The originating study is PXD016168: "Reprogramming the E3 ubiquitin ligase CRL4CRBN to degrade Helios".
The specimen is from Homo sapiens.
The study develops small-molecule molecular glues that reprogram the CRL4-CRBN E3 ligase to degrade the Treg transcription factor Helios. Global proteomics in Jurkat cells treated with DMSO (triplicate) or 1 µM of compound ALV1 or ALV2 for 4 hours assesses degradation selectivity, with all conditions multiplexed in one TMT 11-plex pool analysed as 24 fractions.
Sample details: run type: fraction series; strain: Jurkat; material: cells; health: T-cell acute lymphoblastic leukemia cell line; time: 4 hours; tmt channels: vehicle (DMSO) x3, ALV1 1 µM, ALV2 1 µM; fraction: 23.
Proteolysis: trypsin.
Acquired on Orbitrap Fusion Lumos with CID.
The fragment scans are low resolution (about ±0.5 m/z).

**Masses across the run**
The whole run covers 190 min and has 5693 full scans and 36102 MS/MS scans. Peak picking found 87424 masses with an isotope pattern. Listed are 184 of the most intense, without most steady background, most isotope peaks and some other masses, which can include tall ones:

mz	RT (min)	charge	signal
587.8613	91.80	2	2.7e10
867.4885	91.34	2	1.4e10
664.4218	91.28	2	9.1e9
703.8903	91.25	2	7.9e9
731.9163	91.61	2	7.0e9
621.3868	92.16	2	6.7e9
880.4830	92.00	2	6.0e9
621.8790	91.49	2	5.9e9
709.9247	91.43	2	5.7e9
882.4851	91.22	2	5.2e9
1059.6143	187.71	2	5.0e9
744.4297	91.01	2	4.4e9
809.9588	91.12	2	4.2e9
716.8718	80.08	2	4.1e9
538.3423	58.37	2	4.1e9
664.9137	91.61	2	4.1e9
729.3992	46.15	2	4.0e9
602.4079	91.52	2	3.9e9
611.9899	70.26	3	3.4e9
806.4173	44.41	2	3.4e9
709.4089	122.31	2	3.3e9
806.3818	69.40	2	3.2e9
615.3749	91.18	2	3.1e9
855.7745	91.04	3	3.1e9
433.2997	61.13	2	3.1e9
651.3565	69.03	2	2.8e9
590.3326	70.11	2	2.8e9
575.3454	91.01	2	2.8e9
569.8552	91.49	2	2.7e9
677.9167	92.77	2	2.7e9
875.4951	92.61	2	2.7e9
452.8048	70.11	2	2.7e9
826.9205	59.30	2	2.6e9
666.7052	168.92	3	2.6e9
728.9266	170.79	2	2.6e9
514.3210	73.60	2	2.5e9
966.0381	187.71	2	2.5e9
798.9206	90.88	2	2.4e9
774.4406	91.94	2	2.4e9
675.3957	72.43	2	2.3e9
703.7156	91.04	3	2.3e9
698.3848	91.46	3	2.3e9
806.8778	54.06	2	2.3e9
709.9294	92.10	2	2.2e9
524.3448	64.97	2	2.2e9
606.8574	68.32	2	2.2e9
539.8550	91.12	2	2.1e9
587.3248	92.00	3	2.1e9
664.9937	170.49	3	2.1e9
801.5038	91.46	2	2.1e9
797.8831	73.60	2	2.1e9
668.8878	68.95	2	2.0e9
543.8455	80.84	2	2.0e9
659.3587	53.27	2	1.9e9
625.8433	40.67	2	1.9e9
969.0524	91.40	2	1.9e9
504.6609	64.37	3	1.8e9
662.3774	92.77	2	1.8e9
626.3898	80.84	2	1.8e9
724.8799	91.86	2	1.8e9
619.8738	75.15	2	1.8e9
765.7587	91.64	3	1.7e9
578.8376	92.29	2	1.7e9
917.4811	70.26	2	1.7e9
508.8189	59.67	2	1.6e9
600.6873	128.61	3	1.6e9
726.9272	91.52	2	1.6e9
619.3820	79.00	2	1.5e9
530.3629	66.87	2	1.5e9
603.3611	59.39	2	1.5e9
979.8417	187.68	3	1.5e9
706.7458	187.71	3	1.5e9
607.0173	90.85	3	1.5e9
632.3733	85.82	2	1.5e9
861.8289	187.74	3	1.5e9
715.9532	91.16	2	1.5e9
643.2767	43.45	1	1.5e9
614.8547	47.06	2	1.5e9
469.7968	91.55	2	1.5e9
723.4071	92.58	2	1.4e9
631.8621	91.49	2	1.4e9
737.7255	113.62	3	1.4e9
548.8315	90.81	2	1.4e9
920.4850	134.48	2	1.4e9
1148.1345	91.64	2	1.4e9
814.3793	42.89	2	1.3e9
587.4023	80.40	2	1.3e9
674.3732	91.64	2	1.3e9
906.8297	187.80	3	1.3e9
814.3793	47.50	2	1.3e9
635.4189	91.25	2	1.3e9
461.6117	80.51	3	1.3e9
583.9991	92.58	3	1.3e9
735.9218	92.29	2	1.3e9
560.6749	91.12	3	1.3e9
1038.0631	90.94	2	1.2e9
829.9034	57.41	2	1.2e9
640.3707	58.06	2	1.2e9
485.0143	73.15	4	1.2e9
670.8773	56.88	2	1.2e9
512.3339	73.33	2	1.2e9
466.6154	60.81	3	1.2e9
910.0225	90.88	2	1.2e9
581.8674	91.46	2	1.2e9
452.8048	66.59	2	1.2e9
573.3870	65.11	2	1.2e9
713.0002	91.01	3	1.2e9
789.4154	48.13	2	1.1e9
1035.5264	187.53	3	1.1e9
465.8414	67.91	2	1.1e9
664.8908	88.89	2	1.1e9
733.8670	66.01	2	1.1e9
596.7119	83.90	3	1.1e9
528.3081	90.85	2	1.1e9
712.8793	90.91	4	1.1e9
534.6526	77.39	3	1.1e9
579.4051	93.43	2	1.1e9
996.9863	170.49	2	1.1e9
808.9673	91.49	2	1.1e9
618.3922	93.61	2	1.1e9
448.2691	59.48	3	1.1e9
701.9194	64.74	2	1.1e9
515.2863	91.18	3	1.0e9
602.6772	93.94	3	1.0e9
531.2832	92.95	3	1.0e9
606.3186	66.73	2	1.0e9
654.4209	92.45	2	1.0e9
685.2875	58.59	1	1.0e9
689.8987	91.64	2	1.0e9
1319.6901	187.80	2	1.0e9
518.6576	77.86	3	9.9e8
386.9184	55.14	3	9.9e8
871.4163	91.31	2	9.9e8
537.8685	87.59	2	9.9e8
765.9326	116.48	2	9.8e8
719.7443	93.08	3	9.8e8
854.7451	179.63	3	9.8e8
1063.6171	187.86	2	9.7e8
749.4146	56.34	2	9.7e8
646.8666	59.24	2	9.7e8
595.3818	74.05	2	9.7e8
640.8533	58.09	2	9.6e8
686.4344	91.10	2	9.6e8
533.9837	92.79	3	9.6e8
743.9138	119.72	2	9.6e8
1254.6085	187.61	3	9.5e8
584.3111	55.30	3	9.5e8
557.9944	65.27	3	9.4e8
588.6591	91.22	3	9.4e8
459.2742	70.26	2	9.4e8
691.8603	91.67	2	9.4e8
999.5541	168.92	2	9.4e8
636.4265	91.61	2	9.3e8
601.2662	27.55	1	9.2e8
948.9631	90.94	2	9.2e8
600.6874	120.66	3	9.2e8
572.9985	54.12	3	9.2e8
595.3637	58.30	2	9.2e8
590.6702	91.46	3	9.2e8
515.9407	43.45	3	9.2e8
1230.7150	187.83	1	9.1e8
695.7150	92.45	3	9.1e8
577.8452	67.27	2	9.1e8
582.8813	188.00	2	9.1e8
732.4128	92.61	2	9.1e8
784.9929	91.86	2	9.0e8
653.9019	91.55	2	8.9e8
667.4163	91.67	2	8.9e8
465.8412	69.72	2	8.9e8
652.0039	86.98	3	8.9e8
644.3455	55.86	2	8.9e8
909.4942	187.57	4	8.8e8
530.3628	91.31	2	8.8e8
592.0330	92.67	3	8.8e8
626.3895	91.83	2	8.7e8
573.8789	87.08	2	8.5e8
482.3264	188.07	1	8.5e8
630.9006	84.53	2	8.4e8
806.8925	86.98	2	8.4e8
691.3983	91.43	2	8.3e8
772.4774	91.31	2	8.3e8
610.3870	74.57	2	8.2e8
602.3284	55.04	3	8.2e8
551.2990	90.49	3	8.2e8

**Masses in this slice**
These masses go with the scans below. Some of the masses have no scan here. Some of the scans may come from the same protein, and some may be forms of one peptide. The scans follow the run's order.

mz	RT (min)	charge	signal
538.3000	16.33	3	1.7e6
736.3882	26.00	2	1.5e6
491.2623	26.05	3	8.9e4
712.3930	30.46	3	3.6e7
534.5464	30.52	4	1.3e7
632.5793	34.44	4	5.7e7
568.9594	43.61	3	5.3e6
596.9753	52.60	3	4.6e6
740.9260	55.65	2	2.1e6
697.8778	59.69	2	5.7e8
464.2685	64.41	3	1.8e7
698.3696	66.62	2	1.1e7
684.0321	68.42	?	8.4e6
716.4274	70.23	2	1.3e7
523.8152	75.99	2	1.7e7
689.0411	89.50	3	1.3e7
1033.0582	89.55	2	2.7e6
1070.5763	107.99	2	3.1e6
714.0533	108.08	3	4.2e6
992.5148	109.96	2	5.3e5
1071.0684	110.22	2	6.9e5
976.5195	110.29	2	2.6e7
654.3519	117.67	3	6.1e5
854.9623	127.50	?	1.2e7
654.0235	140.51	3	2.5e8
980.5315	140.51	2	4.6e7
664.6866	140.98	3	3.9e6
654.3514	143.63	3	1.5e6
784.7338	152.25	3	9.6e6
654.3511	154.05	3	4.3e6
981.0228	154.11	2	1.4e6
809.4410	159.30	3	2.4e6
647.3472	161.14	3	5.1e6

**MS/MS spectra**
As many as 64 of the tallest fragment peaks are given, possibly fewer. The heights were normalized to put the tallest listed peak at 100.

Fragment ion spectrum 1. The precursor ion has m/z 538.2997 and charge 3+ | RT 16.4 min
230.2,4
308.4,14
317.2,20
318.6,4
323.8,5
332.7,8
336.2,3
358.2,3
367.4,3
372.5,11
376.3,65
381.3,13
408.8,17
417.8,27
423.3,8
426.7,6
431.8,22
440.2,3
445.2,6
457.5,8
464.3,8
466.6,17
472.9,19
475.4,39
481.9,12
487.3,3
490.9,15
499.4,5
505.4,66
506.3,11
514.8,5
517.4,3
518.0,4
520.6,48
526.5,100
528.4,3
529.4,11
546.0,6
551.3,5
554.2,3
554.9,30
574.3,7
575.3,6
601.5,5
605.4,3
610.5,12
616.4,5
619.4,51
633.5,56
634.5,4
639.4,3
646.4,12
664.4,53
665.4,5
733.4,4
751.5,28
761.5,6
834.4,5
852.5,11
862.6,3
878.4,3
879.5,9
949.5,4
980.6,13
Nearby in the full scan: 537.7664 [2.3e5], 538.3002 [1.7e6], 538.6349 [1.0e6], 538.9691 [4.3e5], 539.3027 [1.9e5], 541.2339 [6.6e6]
Interpretation: HVVQSISTQQEK[TMT6plex]
Certainty: 0.99
Close rivals: none found
From: ATP synthase peripheral stalk subunit b, mitochondrial (ATP5PB, P24539)
Fragment matches: 317.2 y3++, 323.8 b6-H2O++, 332.7 b6++, 336.2 b3, 376.3 y1, 381.3 y4++, 417.8 b8-H2O++, 426.7 b8++, 431.8 y5++, 464.3 b4, 475.4 y6++, 481.9 b9-H2O++, 490.9 b9++, 505.4 y2, 506.3 y2 13C, 551.3 b5, 554.9 b10++, 610.5 b11-H2O++, 616.4 y3-NH3, 619.4 b11++, 633.5 y3, 634.5 y3 13C, 639.4 y9++, 646.4 b6-H2O, 664.4 b6, 665.4 b6 13C, 733.4 b7-H2O, 751.5 b7, 761.5 y4, 834.4 b8-H2O, 852.5 b8, 862.6 y5, 949.5 y6, 980.6 b9

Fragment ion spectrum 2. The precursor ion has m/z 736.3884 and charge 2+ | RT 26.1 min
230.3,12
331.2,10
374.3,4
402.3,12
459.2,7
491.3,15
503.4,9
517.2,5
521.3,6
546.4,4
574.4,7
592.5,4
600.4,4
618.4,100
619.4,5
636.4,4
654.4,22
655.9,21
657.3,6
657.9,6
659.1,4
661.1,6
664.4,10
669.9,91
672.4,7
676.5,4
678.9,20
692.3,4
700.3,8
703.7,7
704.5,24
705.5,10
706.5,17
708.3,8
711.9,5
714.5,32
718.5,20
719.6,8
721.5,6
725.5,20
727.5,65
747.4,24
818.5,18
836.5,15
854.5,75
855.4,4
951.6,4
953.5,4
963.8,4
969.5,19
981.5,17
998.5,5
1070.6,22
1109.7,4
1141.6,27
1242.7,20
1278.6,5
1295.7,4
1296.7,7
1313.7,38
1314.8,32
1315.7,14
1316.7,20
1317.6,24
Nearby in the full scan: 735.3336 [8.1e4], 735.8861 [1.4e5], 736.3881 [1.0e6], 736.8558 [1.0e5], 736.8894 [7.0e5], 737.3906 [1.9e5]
Interpretation: [TMT6plex]-TATDEAYK[TMT6plex]D
Certainty: 0.99
Close rivals: none found
From: Spectrin alpha chain, non-erythrocytic 1 (SPTAN1, Q13813)
Fragment matches: 331.2 b1, 374.3 a2, 402.3 b2, 491.3 y2, 503.4 b3, 600.4 b4-H2O, 618.4 b4, 619.4 b4 13C, 636.4 y3-H2O, 654.4 y3, 669.9 b8++, 725.5 y4, 727.5 precursor-H2O++, 747.4 b5, 818.5 b6, 836.5 y5-H2O, 854.5 y5, 855.4 y5 13C, 951.6 y6-H2O, 953.5 a7, 969.5 y6, 981.5 b7, 1070.6 y7, 1141.6 y8

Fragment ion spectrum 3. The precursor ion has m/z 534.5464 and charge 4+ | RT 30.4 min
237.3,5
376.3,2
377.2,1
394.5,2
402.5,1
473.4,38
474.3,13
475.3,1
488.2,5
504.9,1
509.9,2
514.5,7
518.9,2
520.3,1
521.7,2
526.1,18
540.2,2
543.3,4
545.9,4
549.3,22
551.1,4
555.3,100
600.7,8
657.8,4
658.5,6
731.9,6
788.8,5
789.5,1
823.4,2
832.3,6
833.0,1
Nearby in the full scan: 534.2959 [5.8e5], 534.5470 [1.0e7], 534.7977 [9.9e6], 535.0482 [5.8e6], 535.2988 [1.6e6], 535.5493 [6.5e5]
Interpretation: [TMT6plex]-K[TMT6plex]AEPSEVDM[Oxidation]NSPK[TMT6plex]
Certainty: 0.99
Close rivals: none found
From: Nucleolar RNA helicase 2 (DDX21, Q9NR30)
Fragment matches: 237.3 y2++, 473.4 y2, 474.3 y2 13C, 543.3 y3-NH3, 551.1 b6++, 600.7 b7++, 657.8 b8++, 658.5 b2, 832.3 b11++

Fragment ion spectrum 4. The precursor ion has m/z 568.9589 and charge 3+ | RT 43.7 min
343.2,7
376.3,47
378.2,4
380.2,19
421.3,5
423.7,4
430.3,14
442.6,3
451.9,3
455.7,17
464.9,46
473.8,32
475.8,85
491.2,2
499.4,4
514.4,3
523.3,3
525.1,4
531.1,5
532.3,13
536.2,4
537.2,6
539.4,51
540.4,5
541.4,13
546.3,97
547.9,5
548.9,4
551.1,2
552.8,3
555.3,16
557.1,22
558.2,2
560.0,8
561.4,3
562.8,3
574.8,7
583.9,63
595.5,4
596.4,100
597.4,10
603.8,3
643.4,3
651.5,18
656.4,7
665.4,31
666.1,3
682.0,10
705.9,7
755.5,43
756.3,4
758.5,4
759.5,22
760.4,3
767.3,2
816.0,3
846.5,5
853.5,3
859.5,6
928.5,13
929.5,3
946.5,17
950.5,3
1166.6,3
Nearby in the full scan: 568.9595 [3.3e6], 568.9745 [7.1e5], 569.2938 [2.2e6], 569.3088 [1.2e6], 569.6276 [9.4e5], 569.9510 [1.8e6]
Interpretation: [TMT6plex]-HFEDTSYGYK[TMT6plex]
Certainty: 0.99
Close rivals: none found
From: Sestrin-1 (SESN1, Q9Y6P5)
Fragment matches: 376.3 y1, 380.2 b4++ or y4++, 423.7 y5++, 430.3 b5++, 464.9 b6-H2O++, 473.8 b6++, 514.4 b2, 539.4 y2, 540.4 y2 13C, 546.3 b7-H2O++, 555.3 b7++, 583.9 b8++, 596.4 y3, 597.4 y3 13C, 643.4 b3, 665.4 b9++, 758.5 b4, 759.5 y4, 760.4 y4 13C, 846.5 y5, 859.5 b5, 928.5 b6-H2O, 946.5 b6, 1166.6 b8

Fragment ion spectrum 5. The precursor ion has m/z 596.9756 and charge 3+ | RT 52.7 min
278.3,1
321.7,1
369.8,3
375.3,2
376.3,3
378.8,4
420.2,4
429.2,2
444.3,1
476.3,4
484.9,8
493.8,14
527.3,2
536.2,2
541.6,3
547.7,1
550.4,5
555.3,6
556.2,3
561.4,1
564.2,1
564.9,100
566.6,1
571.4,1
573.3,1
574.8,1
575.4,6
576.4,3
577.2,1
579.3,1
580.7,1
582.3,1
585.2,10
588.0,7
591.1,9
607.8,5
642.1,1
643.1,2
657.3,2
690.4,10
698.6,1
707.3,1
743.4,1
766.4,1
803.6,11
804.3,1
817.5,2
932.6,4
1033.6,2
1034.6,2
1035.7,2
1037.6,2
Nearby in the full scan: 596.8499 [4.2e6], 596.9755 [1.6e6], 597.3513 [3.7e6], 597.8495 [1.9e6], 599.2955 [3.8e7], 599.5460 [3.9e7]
Interpretation: [TMT6plex]-MGHSNTEIDVTSLR
Certainty: 0.99
Close rivals: none found
From: S-adenosylhomocysteine hydrolase-like protein 1 (AHCYL1, O43865)
Fragment matches: 378.8 b5++, 476.3 y4, 484.9 b7-H2O++, 493.8 b7++, 550.4 b8++, 555.3 b3, 556.2 b3 13C, 575.4 y5, 576.4 y5 13C, 591.1 precursor-H2O+++, 607.8 b9++, 690.4 y6, 803.6 y7, 932.6 y8, 1033.6 y9

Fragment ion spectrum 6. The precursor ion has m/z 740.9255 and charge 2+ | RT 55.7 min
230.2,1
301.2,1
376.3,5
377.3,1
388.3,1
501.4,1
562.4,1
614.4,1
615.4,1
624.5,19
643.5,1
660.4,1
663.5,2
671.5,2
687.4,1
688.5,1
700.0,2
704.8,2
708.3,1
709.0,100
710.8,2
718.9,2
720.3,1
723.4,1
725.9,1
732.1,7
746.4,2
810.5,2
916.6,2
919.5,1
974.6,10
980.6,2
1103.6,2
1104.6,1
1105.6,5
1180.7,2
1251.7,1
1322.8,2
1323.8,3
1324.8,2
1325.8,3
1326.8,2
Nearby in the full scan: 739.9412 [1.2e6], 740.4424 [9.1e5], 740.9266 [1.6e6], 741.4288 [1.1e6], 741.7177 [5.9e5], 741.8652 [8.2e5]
Interpretation: [TMT6plex]-ASLGIM[Oxidation]GTEK[TMT6plex]
Certainty: 0.85
Close rivals: another sequence or form [0.15]
From: Bifunctional 3'-5' exonuclease/ATP-dependent helicase WRN (WRN, Q14191)
Fragment matches: 376.3 y1, 377.3 y1 13C, 663.5 y4, 671.5 b5, 732.1 precursor-H2O++, 1105.6 b9, 1180.7 y9

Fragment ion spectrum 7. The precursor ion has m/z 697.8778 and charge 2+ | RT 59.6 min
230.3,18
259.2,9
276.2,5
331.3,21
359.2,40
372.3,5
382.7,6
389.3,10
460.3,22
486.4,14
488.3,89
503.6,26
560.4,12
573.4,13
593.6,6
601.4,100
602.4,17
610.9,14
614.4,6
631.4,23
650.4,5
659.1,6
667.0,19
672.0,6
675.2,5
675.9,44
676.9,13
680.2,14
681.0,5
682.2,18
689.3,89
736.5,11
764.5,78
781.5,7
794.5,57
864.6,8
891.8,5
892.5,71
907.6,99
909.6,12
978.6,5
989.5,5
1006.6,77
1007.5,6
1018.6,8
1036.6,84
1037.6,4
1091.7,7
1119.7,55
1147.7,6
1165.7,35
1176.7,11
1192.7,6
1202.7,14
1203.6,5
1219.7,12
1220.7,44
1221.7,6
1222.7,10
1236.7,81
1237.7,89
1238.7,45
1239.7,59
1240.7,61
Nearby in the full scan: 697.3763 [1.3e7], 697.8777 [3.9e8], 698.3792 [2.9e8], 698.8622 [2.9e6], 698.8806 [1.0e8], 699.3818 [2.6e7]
Interpretation: [TMT6plex]-EELYQNLTR
Certainty: 0.99
Close rivals: none found
From: Spectrin alpha chain, non-erythrocytic 1 (SPTAN1, Q13813)
Fragment matches: 259.2 y2-NH3, 276.2 y2, 331.3 a1, 359.2 b1, 372.3 y3-NH3, 389.3 y3, 460.3 a2, 486.4 y4-NH3, 488.3 b2, 503.6 y4, 573.4 a3, 601.4 b3, 602.4 b3 13C, 614.4 y5-NH3, 631.4 y5, 689.3 precursor-H2O++, 736.5 a4, 764.5 b4, 794.5 y6, 864.6 a5, 892.5 b5, 907.6 y7, 978.6 a6, 989.5 b6-NH3, 1006.6 b6, 1007.5 b6 13C, 1018.6 y8-H2O, 1036.6 y8, 1037.6 y8 13C, 1091.7 a7, 1119.7 b7, 1192.7 a8, 1202.7 b8-H2O, 1220.7 b8, 1221.7 b8 13C

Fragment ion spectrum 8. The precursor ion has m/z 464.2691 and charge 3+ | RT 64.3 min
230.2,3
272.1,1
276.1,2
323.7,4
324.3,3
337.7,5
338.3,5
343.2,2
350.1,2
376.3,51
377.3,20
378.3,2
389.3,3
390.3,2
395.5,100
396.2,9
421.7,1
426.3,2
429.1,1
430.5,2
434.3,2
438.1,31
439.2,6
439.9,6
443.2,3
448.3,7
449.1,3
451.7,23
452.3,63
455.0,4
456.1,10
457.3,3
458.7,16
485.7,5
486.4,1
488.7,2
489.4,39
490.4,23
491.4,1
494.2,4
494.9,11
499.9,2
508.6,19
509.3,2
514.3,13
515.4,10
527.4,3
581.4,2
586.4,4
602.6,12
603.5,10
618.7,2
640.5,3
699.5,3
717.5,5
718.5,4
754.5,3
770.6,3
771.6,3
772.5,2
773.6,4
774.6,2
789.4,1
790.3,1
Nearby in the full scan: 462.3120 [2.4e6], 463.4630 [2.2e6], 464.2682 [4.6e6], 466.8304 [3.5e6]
Interpretation: [TMT6plex]-FHC[Carbamidomethyl]DLIK[TMT6plex]
Certainty: 0.99
Close rivals: none found
From: Protein Jade-1 (JADE1, Q6IE81)
Fragment matches: 337.7 b3++, 376.3 y1, 395.5 b4++, 451.7 b5++, 458.7 precursor-H2O+++, 489.4 y2, 508.6 b6++, 514.3 b2, 602.6 y3, 717.5 y4, 789.4 b4

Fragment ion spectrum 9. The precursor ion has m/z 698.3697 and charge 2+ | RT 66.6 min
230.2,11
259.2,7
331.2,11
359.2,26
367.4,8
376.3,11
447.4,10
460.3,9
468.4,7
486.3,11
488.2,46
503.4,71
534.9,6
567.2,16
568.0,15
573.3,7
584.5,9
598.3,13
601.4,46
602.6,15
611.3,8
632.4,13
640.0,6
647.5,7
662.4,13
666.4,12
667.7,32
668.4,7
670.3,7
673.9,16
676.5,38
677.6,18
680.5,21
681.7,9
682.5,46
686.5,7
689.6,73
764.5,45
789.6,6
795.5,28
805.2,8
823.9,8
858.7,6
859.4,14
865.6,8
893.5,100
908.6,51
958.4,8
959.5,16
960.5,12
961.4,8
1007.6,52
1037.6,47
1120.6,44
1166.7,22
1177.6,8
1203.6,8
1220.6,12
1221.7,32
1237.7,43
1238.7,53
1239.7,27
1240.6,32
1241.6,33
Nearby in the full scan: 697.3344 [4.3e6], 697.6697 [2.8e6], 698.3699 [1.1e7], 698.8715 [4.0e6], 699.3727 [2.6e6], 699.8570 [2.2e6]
Against scan 7, the neutral mass is about 0.98 Da heavier. Shared peaks include that scan's b1, b2, b3, b4 and y4.
Interpretation: [TMT6plex]-EELYQ[Deamidated]NLTR
Certainty: 0.99
Close rivals: none found
From: Spectrin alpha chain, non-erythrocytic 1 (SPTAN1, Q13813)
Fragment matches: 259.2 y2-NH3, 331.2 a1, 359.2 b1, 460.3 a2, 486.3 y4-NH3, 488.2 b2, 503.4 y4, 573.3 a3, 601.4 b3, 602.6 b3 13C, 632.4 y5, 689.6 precursor-H2O++, 764.5 b4, 795.5 y6, 865.6 a5, 893.5 b5, 908.6 y7, 1007.6 b6, 1037.6 y8, 1120.6 b7, 1203.6 b8-H2O, 1221.7 b8

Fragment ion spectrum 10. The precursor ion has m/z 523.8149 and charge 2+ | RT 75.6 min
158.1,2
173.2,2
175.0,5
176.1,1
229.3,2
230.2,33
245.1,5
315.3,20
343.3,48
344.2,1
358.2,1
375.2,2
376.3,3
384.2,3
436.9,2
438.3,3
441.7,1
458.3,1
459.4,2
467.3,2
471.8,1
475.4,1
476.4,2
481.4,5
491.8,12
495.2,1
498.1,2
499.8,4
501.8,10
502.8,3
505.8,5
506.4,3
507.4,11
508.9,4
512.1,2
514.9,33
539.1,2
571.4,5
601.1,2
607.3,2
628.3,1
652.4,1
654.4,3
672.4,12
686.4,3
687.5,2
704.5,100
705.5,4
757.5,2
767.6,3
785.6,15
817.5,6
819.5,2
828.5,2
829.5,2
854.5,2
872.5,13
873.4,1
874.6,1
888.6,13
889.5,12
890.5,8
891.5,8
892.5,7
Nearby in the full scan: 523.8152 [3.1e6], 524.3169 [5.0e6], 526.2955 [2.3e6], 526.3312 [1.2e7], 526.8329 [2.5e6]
Interpretation: [TMT6plex]-LPMTLSR
Certainty: 0.99
Close rivals: none found
From: Pre-mRNA-splicing factor 18 (PRPF18, Q99633)
Fragment matches: 175.0 y1, 245.1 y2-NH3, 315.3 a1, 343.3 b1, 514.9 precursor-H2O++, 571.4 b3, 654.4 b4-H2O, 672.4 b4, 686.4 y6-H2O, 704.5 y6, 705.5 y6 13C, 757.5 a5, 767.6 b5-H2O, 785.6 b5, 872.5 b6, 873.4 b6 13C

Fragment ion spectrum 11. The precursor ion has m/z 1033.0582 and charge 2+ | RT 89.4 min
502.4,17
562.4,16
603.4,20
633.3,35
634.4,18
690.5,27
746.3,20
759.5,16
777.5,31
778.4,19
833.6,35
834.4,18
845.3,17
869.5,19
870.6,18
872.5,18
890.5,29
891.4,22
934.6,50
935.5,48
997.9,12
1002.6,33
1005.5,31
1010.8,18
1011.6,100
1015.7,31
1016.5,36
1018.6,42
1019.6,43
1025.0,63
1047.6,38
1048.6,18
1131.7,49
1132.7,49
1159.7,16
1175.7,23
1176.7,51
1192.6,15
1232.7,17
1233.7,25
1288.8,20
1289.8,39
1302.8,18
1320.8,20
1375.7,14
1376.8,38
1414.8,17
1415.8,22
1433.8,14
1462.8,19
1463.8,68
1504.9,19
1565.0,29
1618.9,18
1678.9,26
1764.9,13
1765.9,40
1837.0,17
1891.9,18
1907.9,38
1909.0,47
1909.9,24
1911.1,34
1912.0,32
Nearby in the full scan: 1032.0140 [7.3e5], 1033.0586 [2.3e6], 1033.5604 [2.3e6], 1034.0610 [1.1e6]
Interpretation: [TMT6plex]-ASNTSSLQITSIANATTR
Certainty: 0.99
Close rivals: none found
From: Hydroxyacyl-coenzyme A dehydrogenase, mitochondrial (HADH, Q16836)
Fragment matches: 502.4 b3, 562.4 y5, 603.4 b4, 633.3 y6, 634.4 y6 13C, 690.5 b5, 746.3 y7, 759.5 b6-H2O, 777.5 b6, 778.4 b6 13C, 833.6 y8, 834.4 y8 13C, 872.5 b7-H2O, 890.5 b7, 934.6 y9, 1018.6 b8, 1047.6 y10, 1048.6 y10 13C, 1131.7 b9, 1175.7 y11, 1232.7 b10, 1288.8 y12, 1302.8 b11-NH3, 1375.7 y13, 1414.8 b12-H2O, 1415.8 b12-NH3, 1462.8 y14, 1764.9 y17

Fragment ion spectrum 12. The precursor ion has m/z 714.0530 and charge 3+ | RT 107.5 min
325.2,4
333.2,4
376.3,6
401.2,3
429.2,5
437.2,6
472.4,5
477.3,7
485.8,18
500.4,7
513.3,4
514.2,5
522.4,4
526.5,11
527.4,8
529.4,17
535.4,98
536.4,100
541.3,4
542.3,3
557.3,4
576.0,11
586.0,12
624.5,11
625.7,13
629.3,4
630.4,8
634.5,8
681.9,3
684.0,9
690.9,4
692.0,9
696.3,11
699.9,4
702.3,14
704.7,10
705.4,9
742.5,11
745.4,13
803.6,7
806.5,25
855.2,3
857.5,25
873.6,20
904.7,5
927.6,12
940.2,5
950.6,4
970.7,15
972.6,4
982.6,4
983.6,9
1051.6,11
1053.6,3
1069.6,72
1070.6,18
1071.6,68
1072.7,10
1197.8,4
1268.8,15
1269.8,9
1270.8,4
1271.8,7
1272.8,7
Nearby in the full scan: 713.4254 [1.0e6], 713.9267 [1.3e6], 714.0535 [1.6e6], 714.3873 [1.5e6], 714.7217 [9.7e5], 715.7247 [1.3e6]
Interpretation: [TMT6plex]-DLNGIDLTPVQDTPVASR
Certainty: 0.99
Close rivals: none found
From: Axin interactor, dorsalization-associated protein (AIDA, Q96BJ3)
Fragment matches: 333.2 y3, 526.5 y10-H2O++, 529.4 y5, 535.4 y10++, 536.4 b8++, 576.0 b9-H2O++, 586.0 y11++, 625.7 b10-H2O++, 629.3 b4, 630.4 y6, 634.5 b10++, 690.9 y13-H2O++, 699.9 y13++, 742.5 b5, 745.4 y7, 806.5 b13++, 855.2 b14++, 857.5 b6, 873.6 y8, 904.7 b15++, 940.2 b16++, 970.7 b7, 972.6 y9, 983.6 b17++, 1051.6 y10-H2O, 1053.6 b8-H2O, 1069.6 y10, 1070.6 y10 13C, 1071.6 b8, 1072.7 b8 13C

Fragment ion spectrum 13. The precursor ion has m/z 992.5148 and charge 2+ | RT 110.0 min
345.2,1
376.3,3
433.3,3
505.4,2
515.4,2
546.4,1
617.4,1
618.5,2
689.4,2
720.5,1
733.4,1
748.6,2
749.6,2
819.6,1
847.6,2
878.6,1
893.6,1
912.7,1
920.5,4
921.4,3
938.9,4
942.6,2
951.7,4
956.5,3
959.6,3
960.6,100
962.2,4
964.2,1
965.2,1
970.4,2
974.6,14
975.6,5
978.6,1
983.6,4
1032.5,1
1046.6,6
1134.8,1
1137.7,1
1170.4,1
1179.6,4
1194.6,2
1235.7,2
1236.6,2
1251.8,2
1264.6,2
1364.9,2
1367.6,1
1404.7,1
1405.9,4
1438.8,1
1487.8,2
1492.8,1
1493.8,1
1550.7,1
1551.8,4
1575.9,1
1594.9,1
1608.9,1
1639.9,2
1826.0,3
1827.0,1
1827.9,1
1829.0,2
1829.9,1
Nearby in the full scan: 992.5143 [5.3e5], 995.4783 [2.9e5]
Interpretation: [TMT6plex]-C[Carbamidomethyl]TELNQAW[Dioxidation]SSLGK[TMT6plex]
Certainty: 0.90
Close rivals: none found
From: Spectrin alpha chain, non-erythrocytic 1 (SPTAN1, Q13813)
Fragment matches: 376.3 y1, 433.3 y2, 920.5 y6-H2O, 921.4 y6-H2O 13C, 983.6 precursor-H2O++, 1046.6 b7, 1551.8 b11

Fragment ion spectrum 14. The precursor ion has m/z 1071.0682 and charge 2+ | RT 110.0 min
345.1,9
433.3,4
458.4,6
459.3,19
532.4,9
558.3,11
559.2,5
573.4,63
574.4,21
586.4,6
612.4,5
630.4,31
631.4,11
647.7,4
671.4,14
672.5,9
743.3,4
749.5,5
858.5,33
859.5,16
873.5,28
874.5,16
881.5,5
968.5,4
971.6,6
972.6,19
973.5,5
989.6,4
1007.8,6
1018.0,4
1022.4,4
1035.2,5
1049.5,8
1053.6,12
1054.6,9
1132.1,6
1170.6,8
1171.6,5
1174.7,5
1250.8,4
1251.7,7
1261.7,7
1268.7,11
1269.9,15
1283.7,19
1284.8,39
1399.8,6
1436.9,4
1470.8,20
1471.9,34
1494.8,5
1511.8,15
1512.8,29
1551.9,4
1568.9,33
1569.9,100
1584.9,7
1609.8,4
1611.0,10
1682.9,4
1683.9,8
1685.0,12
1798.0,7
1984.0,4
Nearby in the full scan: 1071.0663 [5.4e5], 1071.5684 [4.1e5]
Interpretation: [TMT6plex]-DLN[Deamidated]GIDLTPVQDTPVASR
Certainty: 0.95
Close rivals: none found
From: Axin interactor, dorsalization-associated protein (AIDA, Q96BJ3)
Fragment matches: 345.1 b1, 458.4 b2, 573.4 b3, 574.4 b3 13C, 630.4 y6 or b4, 858.5 b6, 859.5 b6 13C, 873.5 y8, 874.5 y8 13C, 971.6 b7, 972.6 y9, 973.5 y9 13C, 1170.6 y11, 1171.6 y11 13C, 1250.8 b10-H2O, 1251.7 b10-NH3, 1268.7 b10, 1283.7 y12, 1511.8 b12 or y14, 1551.9 y15-NH3, 1568.9 y15, 1584.9 a13, 1683.9 y16

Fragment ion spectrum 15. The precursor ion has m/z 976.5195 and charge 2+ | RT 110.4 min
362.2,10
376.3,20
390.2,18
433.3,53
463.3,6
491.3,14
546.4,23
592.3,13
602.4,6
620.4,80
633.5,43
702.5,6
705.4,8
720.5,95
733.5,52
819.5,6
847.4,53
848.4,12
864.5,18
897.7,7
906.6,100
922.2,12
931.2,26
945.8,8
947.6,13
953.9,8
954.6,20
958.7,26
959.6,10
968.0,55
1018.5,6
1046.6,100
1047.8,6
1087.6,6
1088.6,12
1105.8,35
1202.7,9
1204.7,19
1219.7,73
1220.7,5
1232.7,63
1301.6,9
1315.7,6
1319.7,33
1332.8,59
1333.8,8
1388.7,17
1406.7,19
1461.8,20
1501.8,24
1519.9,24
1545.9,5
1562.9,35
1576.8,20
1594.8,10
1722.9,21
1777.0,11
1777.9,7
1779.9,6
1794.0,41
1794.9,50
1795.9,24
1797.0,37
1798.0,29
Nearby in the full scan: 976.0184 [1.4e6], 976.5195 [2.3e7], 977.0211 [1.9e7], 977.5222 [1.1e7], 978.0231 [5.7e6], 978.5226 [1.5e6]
Relative to scan 13, this peptide measures about 31.99 Da lighter. Shared peaks include scan 13's b7, y1 and y2. Shifted by that mass: scan 13's b11 to 1519.9.
Interpretation: [TMT6plex]-C[Carbamidomethyl]TELNQAWSSLGK[TMT6plex]
Certainty: 0.99
Close rivals: none found
From: Spectrin alpha chain, non-erythrocytic 1 (SPTAN1, Q13813)
Fragment matches: 362.2 a1, 376.3 y1, 390.2 b1, 433.3 y2, 463.3 a2, 491.3 b2, 546.4 y3, 592.3 a3, 602.4 b3-H2O, 620.4 b3, 633.5 y4, 702.5 y5-H2O, 705.4 a4, 720.5 y5, 733.5 b4, 819.5 a5, 847.4 b5, 848.4 b5 13C, 906.6 y6, 947.6 a6, 968.0 precursor-H2O++, 1018.5 a7, 1046.6 b7, 1087.6 y8-H2O, 1088.6 y8-NH3, 1105.8 y8, 1202.7 y9-NH3, 1204.7 a8, 1219.7 y9, 1220.7 y9 13C, 1232.7 b8, 1301.6 b9-H2O, 1315.7 y10-NH3, 1319.7 b9, 1332.8 y10, 1333.8 y10 13C, 1388.7 b10-H2O, 1406.7 b10, 1461.8 y11, 1501.8 b11-H2O, 1519.9 b11, 1545.9 y12-NH3, 1562.9 y12, 1576.8 b12

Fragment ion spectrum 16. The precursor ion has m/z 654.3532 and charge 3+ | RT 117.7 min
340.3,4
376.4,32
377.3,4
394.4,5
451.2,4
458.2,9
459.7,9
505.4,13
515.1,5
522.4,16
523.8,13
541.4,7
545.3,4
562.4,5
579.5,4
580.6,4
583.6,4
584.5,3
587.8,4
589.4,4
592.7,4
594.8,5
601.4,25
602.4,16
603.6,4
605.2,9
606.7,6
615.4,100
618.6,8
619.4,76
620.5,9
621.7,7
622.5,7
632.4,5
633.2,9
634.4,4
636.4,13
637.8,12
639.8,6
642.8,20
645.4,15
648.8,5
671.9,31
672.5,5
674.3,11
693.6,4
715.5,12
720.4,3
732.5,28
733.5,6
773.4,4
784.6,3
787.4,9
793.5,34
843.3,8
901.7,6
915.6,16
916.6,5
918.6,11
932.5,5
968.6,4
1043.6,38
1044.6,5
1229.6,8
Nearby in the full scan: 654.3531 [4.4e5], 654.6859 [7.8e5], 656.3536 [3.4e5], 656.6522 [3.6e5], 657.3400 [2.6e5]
Interpretation: [TMT6plex]-EAN[Deamidated]ELQQWINEK[TMT6plex]
Certainty: 0.95
Close rivals: none found
From: Spectrin alpha chain, non-erythrocytic 1 (SPTAN1, Q13813)
Fragment matches: 376.4 y1, 377.3 y1 13C, 458.2 b6++, 505.4 y2, 522.4 b7++, 523.8 y6++, 545.3 b3, 601.4 y3-H2O, 615.4 b8++, 619.4 y3, 620.5 y3 13C, 671.9 b9++, 674.3 b4, 715.5 y4-NH3, 732.5 y4, 733.5 y4 13C, 787.4 b5, 793.5 b11++, 915.6 b6, 916.6 b6 13C, 918.6 y5, 1043.6 b7, 1044.6 b7 13C, 1229.6 b8

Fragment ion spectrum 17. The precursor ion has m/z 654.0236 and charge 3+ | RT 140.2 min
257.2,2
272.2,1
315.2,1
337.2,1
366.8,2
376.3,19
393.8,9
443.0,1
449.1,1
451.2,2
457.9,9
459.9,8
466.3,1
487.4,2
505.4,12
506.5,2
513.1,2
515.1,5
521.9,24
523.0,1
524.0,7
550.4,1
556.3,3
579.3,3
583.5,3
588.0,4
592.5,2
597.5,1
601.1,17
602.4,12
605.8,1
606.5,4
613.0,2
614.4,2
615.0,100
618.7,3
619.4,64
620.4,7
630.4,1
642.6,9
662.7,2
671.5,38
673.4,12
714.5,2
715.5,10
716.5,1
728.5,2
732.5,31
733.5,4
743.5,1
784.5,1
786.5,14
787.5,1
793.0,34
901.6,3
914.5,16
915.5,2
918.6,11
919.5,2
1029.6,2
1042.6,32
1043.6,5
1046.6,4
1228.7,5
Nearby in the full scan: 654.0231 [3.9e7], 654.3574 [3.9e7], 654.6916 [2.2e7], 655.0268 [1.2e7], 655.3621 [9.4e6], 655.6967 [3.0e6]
Against scan 16, the neutral mass is about 0.99 Da lighter. Shared peaks include scan 16's b9++, b11++, y1, y2, y3, y4, y5 and y6++.
Interpretation: [TMT6plex]-EANELQQWINEK[TMT6plex]
Certainty: 0.99
Close rivals: none found
From: Spectrin alpha chain, non-erythrocytic 1 (SPTAN1, Q13813)
Fragment matches: 366.8 y4++, 376.3 y1, 393.8 b5++, 457.9 b6++, 459.9 y5++, 487.4 y2-H2O, 505.4 y2, 506.5 y2 13C, 521.9 b7++, 524.0 y6++, 588.0 y7++, 602.4 y3-NH3, 615.0 b8++, 619.4 y3, 620.4 y3 13C, 671.5 b9++, 673.4 b4, 714.5 y4-H2O, 715.5 y4-NH3, 716.5 y4-NH3 13C, 732.5 y4, 733.5 y4 13C, 786.5 b5, 787.5 b5 13C, 793.0 b11++, 901.6 y5-NH3, 914.5 b6, 915.5 b6 13C, 918.6 y5, 919.5 y5 13C, 1042.6 b7, 1043.6 b7 13C, 1046.6 y6, 1228.7 b8

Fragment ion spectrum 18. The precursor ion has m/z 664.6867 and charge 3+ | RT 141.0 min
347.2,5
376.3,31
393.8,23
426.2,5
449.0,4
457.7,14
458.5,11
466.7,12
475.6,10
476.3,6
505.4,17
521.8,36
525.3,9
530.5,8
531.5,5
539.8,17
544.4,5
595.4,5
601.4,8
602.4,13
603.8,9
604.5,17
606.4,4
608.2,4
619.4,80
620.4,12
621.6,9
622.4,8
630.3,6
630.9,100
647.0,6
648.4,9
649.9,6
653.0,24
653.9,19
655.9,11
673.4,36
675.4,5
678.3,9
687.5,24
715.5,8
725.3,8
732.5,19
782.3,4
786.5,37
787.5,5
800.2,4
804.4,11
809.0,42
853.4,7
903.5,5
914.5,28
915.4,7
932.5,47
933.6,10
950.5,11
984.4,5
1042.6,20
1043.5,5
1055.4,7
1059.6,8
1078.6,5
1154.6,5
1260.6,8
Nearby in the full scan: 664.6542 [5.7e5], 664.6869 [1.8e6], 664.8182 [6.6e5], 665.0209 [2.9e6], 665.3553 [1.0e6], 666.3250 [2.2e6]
Compared with scan 17, the neutral mass is about 31.99 Da heavier. Shared peaks include scan 17's b6, b6++, b7, b7++, y1, y2, y3 and y4. Moved by the same mass, divided by the ion's charge: scan 17's b8 to 1260.6, b8++ to 630.9, b9++ to 687.5, b11++ to 809.0, y5 to 950.5.
Interpretation: [TMT6plex]-EANELQQW[Dioxidation]INEK[TMT6plex]
Certainty: 0.90
Close rivals: none found
From: Spectrin alpha chain, non-erythrocytic 1 (SPTAN1, Q13813)
Fragment matches: 376.3 y1, 393.8 b5++, 457.7 b6++, 505.4 y2, 521.8 b7++, 539.8 y6++, 544.4 b3, 601.4 y3-H2O, 602.4 y3-NH3, 603.8 y7++, 619.4 y3, 620.4 y3 13C, 630.9 b8++, 673.4 b4, 678.3 b9-H2O++, 687.5 b9++, 715.5 y4-NH3, 732.5 y4, 786.5 b5, 787.5 b5 13C, 809.0 b11++, 914.5 b6, 915.4 b6 13C, 932.5 y5-H2O, 950.5 y5, 1042.6 b7, 1043.5 b7 13C, 1078.6 y6, 1260.6 b8

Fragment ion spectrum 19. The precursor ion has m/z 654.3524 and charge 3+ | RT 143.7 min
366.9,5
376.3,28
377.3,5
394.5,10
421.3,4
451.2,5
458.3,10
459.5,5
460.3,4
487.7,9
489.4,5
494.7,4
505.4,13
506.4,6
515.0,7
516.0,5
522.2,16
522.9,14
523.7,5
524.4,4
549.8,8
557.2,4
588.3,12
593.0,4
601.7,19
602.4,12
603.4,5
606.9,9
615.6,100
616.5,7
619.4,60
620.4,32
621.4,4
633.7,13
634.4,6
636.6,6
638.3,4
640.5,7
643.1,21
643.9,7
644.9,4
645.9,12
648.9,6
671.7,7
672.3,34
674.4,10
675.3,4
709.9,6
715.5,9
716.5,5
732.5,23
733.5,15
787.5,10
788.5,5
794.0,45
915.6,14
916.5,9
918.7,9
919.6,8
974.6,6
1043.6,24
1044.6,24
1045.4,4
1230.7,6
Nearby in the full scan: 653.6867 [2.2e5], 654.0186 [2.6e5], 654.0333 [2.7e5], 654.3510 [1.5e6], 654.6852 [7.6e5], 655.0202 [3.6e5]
Same precursor as scan 16, but 26 min later. Recurring here: scan 16's b7++, b8++, b9++, y1, y2, y3, y4 and y5.
Interpretation: [TMT6plex]-EAN[Deamidated]ELQQWINEK[TMT6plex]
Certainty: 0.90
Close rivals: none found
From: Spectrin alpha chain, non-erythrocytic 1 (SPTAN1, Q13813)
Fragment matches: 366.9 y4++, 376.3 y1, 377.3 y1 13C, 394.5 b5++, 458.3 b6++, 505.4 y2, 522.2 b7++, 602.4 y3-NH3, 603.4 y3-NH3 13C, 615.6 b8++, 619.4 y3, 620.4 y3 13C, 672.3 b9++, 674.4 b4, 675.3 b4 13C, 715.5 y4-NH3, 716.5 y4-NH3 13C, 732.5 y4, 787.5 b5, 788.5 b5 13C, 915.6 b6, 916.5 b6 13C, 918.7 y5, 1043.6 b7

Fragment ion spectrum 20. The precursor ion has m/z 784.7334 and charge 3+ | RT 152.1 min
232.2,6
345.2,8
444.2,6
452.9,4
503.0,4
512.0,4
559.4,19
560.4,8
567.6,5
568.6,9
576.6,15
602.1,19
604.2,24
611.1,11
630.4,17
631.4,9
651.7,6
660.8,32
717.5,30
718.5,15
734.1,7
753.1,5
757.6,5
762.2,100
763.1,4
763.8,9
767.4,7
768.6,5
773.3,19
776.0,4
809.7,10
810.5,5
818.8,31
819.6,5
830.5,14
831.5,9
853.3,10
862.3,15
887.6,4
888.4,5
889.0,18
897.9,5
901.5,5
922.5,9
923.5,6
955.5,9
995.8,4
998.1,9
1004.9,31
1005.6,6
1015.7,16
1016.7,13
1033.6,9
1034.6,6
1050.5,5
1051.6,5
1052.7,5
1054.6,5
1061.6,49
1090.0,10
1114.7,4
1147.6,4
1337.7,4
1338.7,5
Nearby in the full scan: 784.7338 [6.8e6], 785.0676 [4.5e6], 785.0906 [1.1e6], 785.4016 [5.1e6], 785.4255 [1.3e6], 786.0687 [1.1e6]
Interpretation: unknown

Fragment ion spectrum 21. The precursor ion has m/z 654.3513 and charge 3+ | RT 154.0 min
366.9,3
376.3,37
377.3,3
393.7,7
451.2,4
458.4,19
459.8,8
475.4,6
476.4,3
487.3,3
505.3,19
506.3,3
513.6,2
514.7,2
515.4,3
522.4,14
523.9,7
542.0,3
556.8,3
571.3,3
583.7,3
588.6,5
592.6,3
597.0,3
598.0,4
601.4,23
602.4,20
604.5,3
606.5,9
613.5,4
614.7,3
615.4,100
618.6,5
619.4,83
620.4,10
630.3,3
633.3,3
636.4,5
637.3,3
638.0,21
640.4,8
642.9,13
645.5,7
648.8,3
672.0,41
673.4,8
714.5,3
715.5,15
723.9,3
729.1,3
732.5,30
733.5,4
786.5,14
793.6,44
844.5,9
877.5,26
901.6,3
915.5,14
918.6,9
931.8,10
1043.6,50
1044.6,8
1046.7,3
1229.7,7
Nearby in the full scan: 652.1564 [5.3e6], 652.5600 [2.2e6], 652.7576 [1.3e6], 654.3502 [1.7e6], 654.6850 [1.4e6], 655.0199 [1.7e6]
Same precursor as scan 19, but 10 min later. A modification may sit on another residue here, which would move the fragments between the two sites. Shared peaks include scan 19's b8++, b9++, y1, y2, y3, y4, y4++ and y5.
Interpretation: [TMT6plex]-EANELQ[Deamidated]QWINEK[TMT6plex]
Certainty: 0.99
Close rivals: none found
From: Spectrin alpha chain, non-erythrocytic 1 (SPTAN1, Q13813)
Fragment matches: 366.9 y4++, 376.3 y1, 377.3 y1 13C, 458.4 b6++, 459.8 y5++, 487.3 y2-H2O, 505.3 y2, 506.3 y2 13C, 522.4 b7++, 523.9 y6++, 588.6 y7++, 601.4 y3-H2O, 606.5 b8-H2O++, 615.4 b8++, 619.4 y3, 620.4 y3 13C, 672.0 b9++, 673.4 b4, 714.5 y4-H2O, 715.5 y4-NH3, 729.1 b10++, 732.5 y4, 733.5 y4 13C, 786.5 b5, 793.6 b11++, 901.6 y5-NH3, 915.5 b6, 918.6 y5, 1043.6 b7, 1044.6 b7 13C, 1046.7 y6, 1229.7 b8

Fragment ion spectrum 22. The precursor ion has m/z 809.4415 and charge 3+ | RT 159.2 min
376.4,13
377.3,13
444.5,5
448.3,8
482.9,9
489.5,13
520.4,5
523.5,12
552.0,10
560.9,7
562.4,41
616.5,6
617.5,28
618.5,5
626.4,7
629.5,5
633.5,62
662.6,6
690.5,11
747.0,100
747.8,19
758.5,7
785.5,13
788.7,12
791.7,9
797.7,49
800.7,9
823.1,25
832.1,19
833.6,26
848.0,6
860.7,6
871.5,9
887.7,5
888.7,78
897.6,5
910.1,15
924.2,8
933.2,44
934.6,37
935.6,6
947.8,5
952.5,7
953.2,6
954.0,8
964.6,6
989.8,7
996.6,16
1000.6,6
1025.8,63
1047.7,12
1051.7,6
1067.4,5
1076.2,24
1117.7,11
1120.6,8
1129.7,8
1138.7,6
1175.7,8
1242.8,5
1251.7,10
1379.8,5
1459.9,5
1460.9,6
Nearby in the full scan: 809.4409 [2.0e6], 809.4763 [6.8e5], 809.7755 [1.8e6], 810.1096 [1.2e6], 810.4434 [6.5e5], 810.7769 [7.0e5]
Compared with scan 11, the neutral mass is about 361.20 Da heavier. The peaks in common include that scan's y5, y6, y8, y9, y10 and y11. Shifted by that mass: scan 11's b4 to 964.6 (b7 here), b5 to 1051.7 (b8 here), b6 to 1138.7 (b9 here), b7 to 1251.7 (b10 here), b8 to 1379.8 (b11 here).
Interpretation: [TMT6plex]-TIFASNTSSLQITSIANATTR
Certainty: 0.99
Close rivals: none found
From: Hydroxyacyl-coenzyme A dehydrogenase, mitochondrial (HADH, Q16836)
Fragment matches: 377.3 y3, 444.5 b2, 448.3 y4, 482.9 b7++, 562.4 y5, 616.5 y6-NH3, 617.5 b10-H2O++, 626.4 b10++, 633.5 y6, 662.6 b4, 690.5 b11++, 747.0 b12++, 788.7 b13-H2O++, 797.7 b13++, 832.1 b14-H2O++, 833.6 y8, 888.7 b15-H2O++, 897.6 b15++, 924.2 b16-H2O++, 933.2 b16++, 934.6 y9, 935.6 y9 13C, 964.6 b7, 1025.8 b18++, 1047.7 y10, 1051.7 b8, 1067.4 b19-H2O++, 1076.2 b19++, 1117.7 b20-H2O++, 1120.6 b9-H2O, 1138.7 b9, 1175.7 y11, 1251.7 b10, 1379.8 b11

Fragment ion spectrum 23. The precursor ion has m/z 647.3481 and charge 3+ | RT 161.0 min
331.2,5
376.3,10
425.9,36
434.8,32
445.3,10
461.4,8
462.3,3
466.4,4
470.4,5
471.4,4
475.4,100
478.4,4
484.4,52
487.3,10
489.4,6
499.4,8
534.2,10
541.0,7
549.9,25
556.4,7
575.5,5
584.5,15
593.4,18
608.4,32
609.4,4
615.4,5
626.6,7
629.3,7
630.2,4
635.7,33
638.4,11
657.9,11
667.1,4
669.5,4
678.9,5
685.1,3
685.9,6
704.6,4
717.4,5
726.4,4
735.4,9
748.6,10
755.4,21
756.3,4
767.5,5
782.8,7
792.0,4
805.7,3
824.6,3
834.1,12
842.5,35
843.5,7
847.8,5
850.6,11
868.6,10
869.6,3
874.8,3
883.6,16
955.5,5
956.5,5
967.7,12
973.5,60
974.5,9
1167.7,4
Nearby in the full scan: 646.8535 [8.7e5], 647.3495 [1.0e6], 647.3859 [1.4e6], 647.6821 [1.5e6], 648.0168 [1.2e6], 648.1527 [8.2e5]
Interpretation: [TMT6plex]-VAVGPNTVMSFYNGVR
Certainty: 0.99
Close rivals: none found
From: Histone-lysine N-methyltransferase SETD7 (SETD7, Q8WTS6)
Fragment matches: 331.2 y3, 434.8 b7++, 445.3 y4, 475.4 b8-H2O++, 484.4 b8++, 487.3 y8++, 499.4 b3, 549.9 b9++, 556.4 b4, 584.5 b10-H2O++, 593.4 b10++, 608.4 y5, 609.4 y5 13C, 657.9 b11-H2O++, 667.1 b11++, 748.6 b12++, 755.4 y6, 756.3 y6 13C, 767.5 b6, 805.7 b13++, 834.1 b14++, 842.5 y7, 843.5 y7 13C, 850.6 b7-H2O, 868.6 b7, 869.6 b7 13C, 883.6 b15++, 956.5 y8-NH3, 967.7 b8, 973.5 y8, 974.5 y8 13C, 1167.7 b10-H2O

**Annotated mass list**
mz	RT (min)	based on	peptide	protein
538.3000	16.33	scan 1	HVVQSISTQQEK[TMT6plex]	ATP5PB
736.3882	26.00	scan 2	[TMT6plex]-TATDEAYK[TMT6plex]D	SPTAN1
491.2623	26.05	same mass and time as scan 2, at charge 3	[TMT6plex]-TATDEAYK[TMT6plex]D	SPTAN1
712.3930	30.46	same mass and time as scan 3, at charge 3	[TMT6plex]-K[TMT6plex]AEPSEVDM[Oxidation]NSPK[TMT6plex]	DDX21
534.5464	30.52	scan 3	[TMT6plex]-K[TMT6plex]AEPSEVDM[Oxidation]NSPK[TMT6plex]	DDX21
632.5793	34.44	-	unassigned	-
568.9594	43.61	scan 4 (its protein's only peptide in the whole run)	[TMT6plex]-HFEDTSYGYK[TMT6plex]	SESN1 (rests on one peptide)
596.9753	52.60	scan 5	[TMT6plex]-MGHSNTEIDVTSLR	AHCYL1
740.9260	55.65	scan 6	[TMT6plex]-ASLGIM[Oxidation]GTEK[TMT6plex]	WRN
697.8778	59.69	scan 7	[TMT6plex]-EELYQNLTR	SPTAN1
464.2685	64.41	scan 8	[TMT6plex]-FHC[Carbamidomethyl]DLIK[TMT6plex]	JADE1
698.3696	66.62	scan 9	[TMT6plex]-EELYQ[Deamidated]NLTR	SPTAN1
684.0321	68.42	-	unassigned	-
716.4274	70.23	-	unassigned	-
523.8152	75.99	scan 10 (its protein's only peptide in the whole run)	[TMT6plex]-LPMTLSR	PRPF18 (rests on one peptide)
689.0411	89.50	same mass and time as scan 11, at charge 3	[TMT6plex]-ASNTSSLQITSIANATTR	HADH
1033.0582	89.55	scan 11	[TMT6plex]-ASNTSSLQITSIANATTR	HADH
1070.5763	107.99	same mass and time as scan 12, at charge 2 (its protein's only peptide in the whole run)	[TMT6plex]-DLNGIDLTPVQDTPVASR	AIDA (rests on one peptide)
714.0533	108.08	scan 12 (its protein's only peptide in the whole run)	[TMT6plex]-DLNGIDLTPVQDTPVASR	AIDA (rests on one peptide)
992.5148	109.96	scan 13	[TMT6plex]-C[Carbamidomethyl]TELNQAW[Dioxidation]SSLGK[TMT6plex]	SPTAN1
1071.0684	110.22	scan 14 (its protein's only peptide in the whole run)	[TMT6plex]-DLN[Deamidated]GIDLTPVQDTPVASR	AIDA (rests on one peptide)
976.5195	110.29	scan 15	[TMT6plex]-C[Carbamidomethyl]TELNQAWSSLGK[TMT6plex]	SPTAN1
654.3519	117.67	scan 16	[TMT6plex]-EAN[Deamidated]ELQQWINEK[TMT6plex]	SPTAN1
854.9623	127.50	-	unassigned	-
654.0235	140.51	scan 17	[TMT6plex]-EANELQQWINEK[TMT6plex]	SPTAN1
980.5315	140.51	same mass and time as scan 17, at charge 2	[TMT6plex]-EANELQQWINEK[TMT6plex]	SPTAN1
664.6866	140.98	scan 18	[TMT6plex]-EANELQQW[Dioxidation]INEK[TMT6plex]	SPTAN1
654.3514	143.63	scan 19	[TMT6plex]-EAN[Deamidated]ELQQWINEK[TMT6plex]	SPTAN1
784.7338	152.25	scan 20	unassigned	-
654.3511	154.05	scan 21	[TMT6plex]-EANELQ[Deamidated]QWINEK[TMT6plex]	SPTAN1
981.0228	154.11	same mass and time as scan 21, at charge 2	[TMT6plex]-EANELQ[Deamidated]QWINEK[TMT6plex]	SPTAN1
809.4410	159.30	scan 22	[TMT6plex]-TIFASNTSSLQITSIANATTR	HADH
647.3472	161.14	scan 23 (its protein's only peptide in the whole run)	[TMT6plex]-VAVGPNTVMSFYNGVR	SETD7 (rests on one peptide)

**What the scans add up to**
- Scans 2, 7, 9, 13, 15, 16, 17, 18, 19 and 21: 4 peptides of Spectrin alpha chain, non-erythrocytic 1 (SPTAN1, Q13813). These scans cover residues 595-603, 1099-1110, 1314-1326 and 2427-2435 of its 2472 residues.
- Scans 11 and 22: 2 peptides of Hydroxyacyl-coenzyme A dehydrogenase, mitochondrial (HADH, Q16836). These scans cover residues 142-162 of its 314 residues.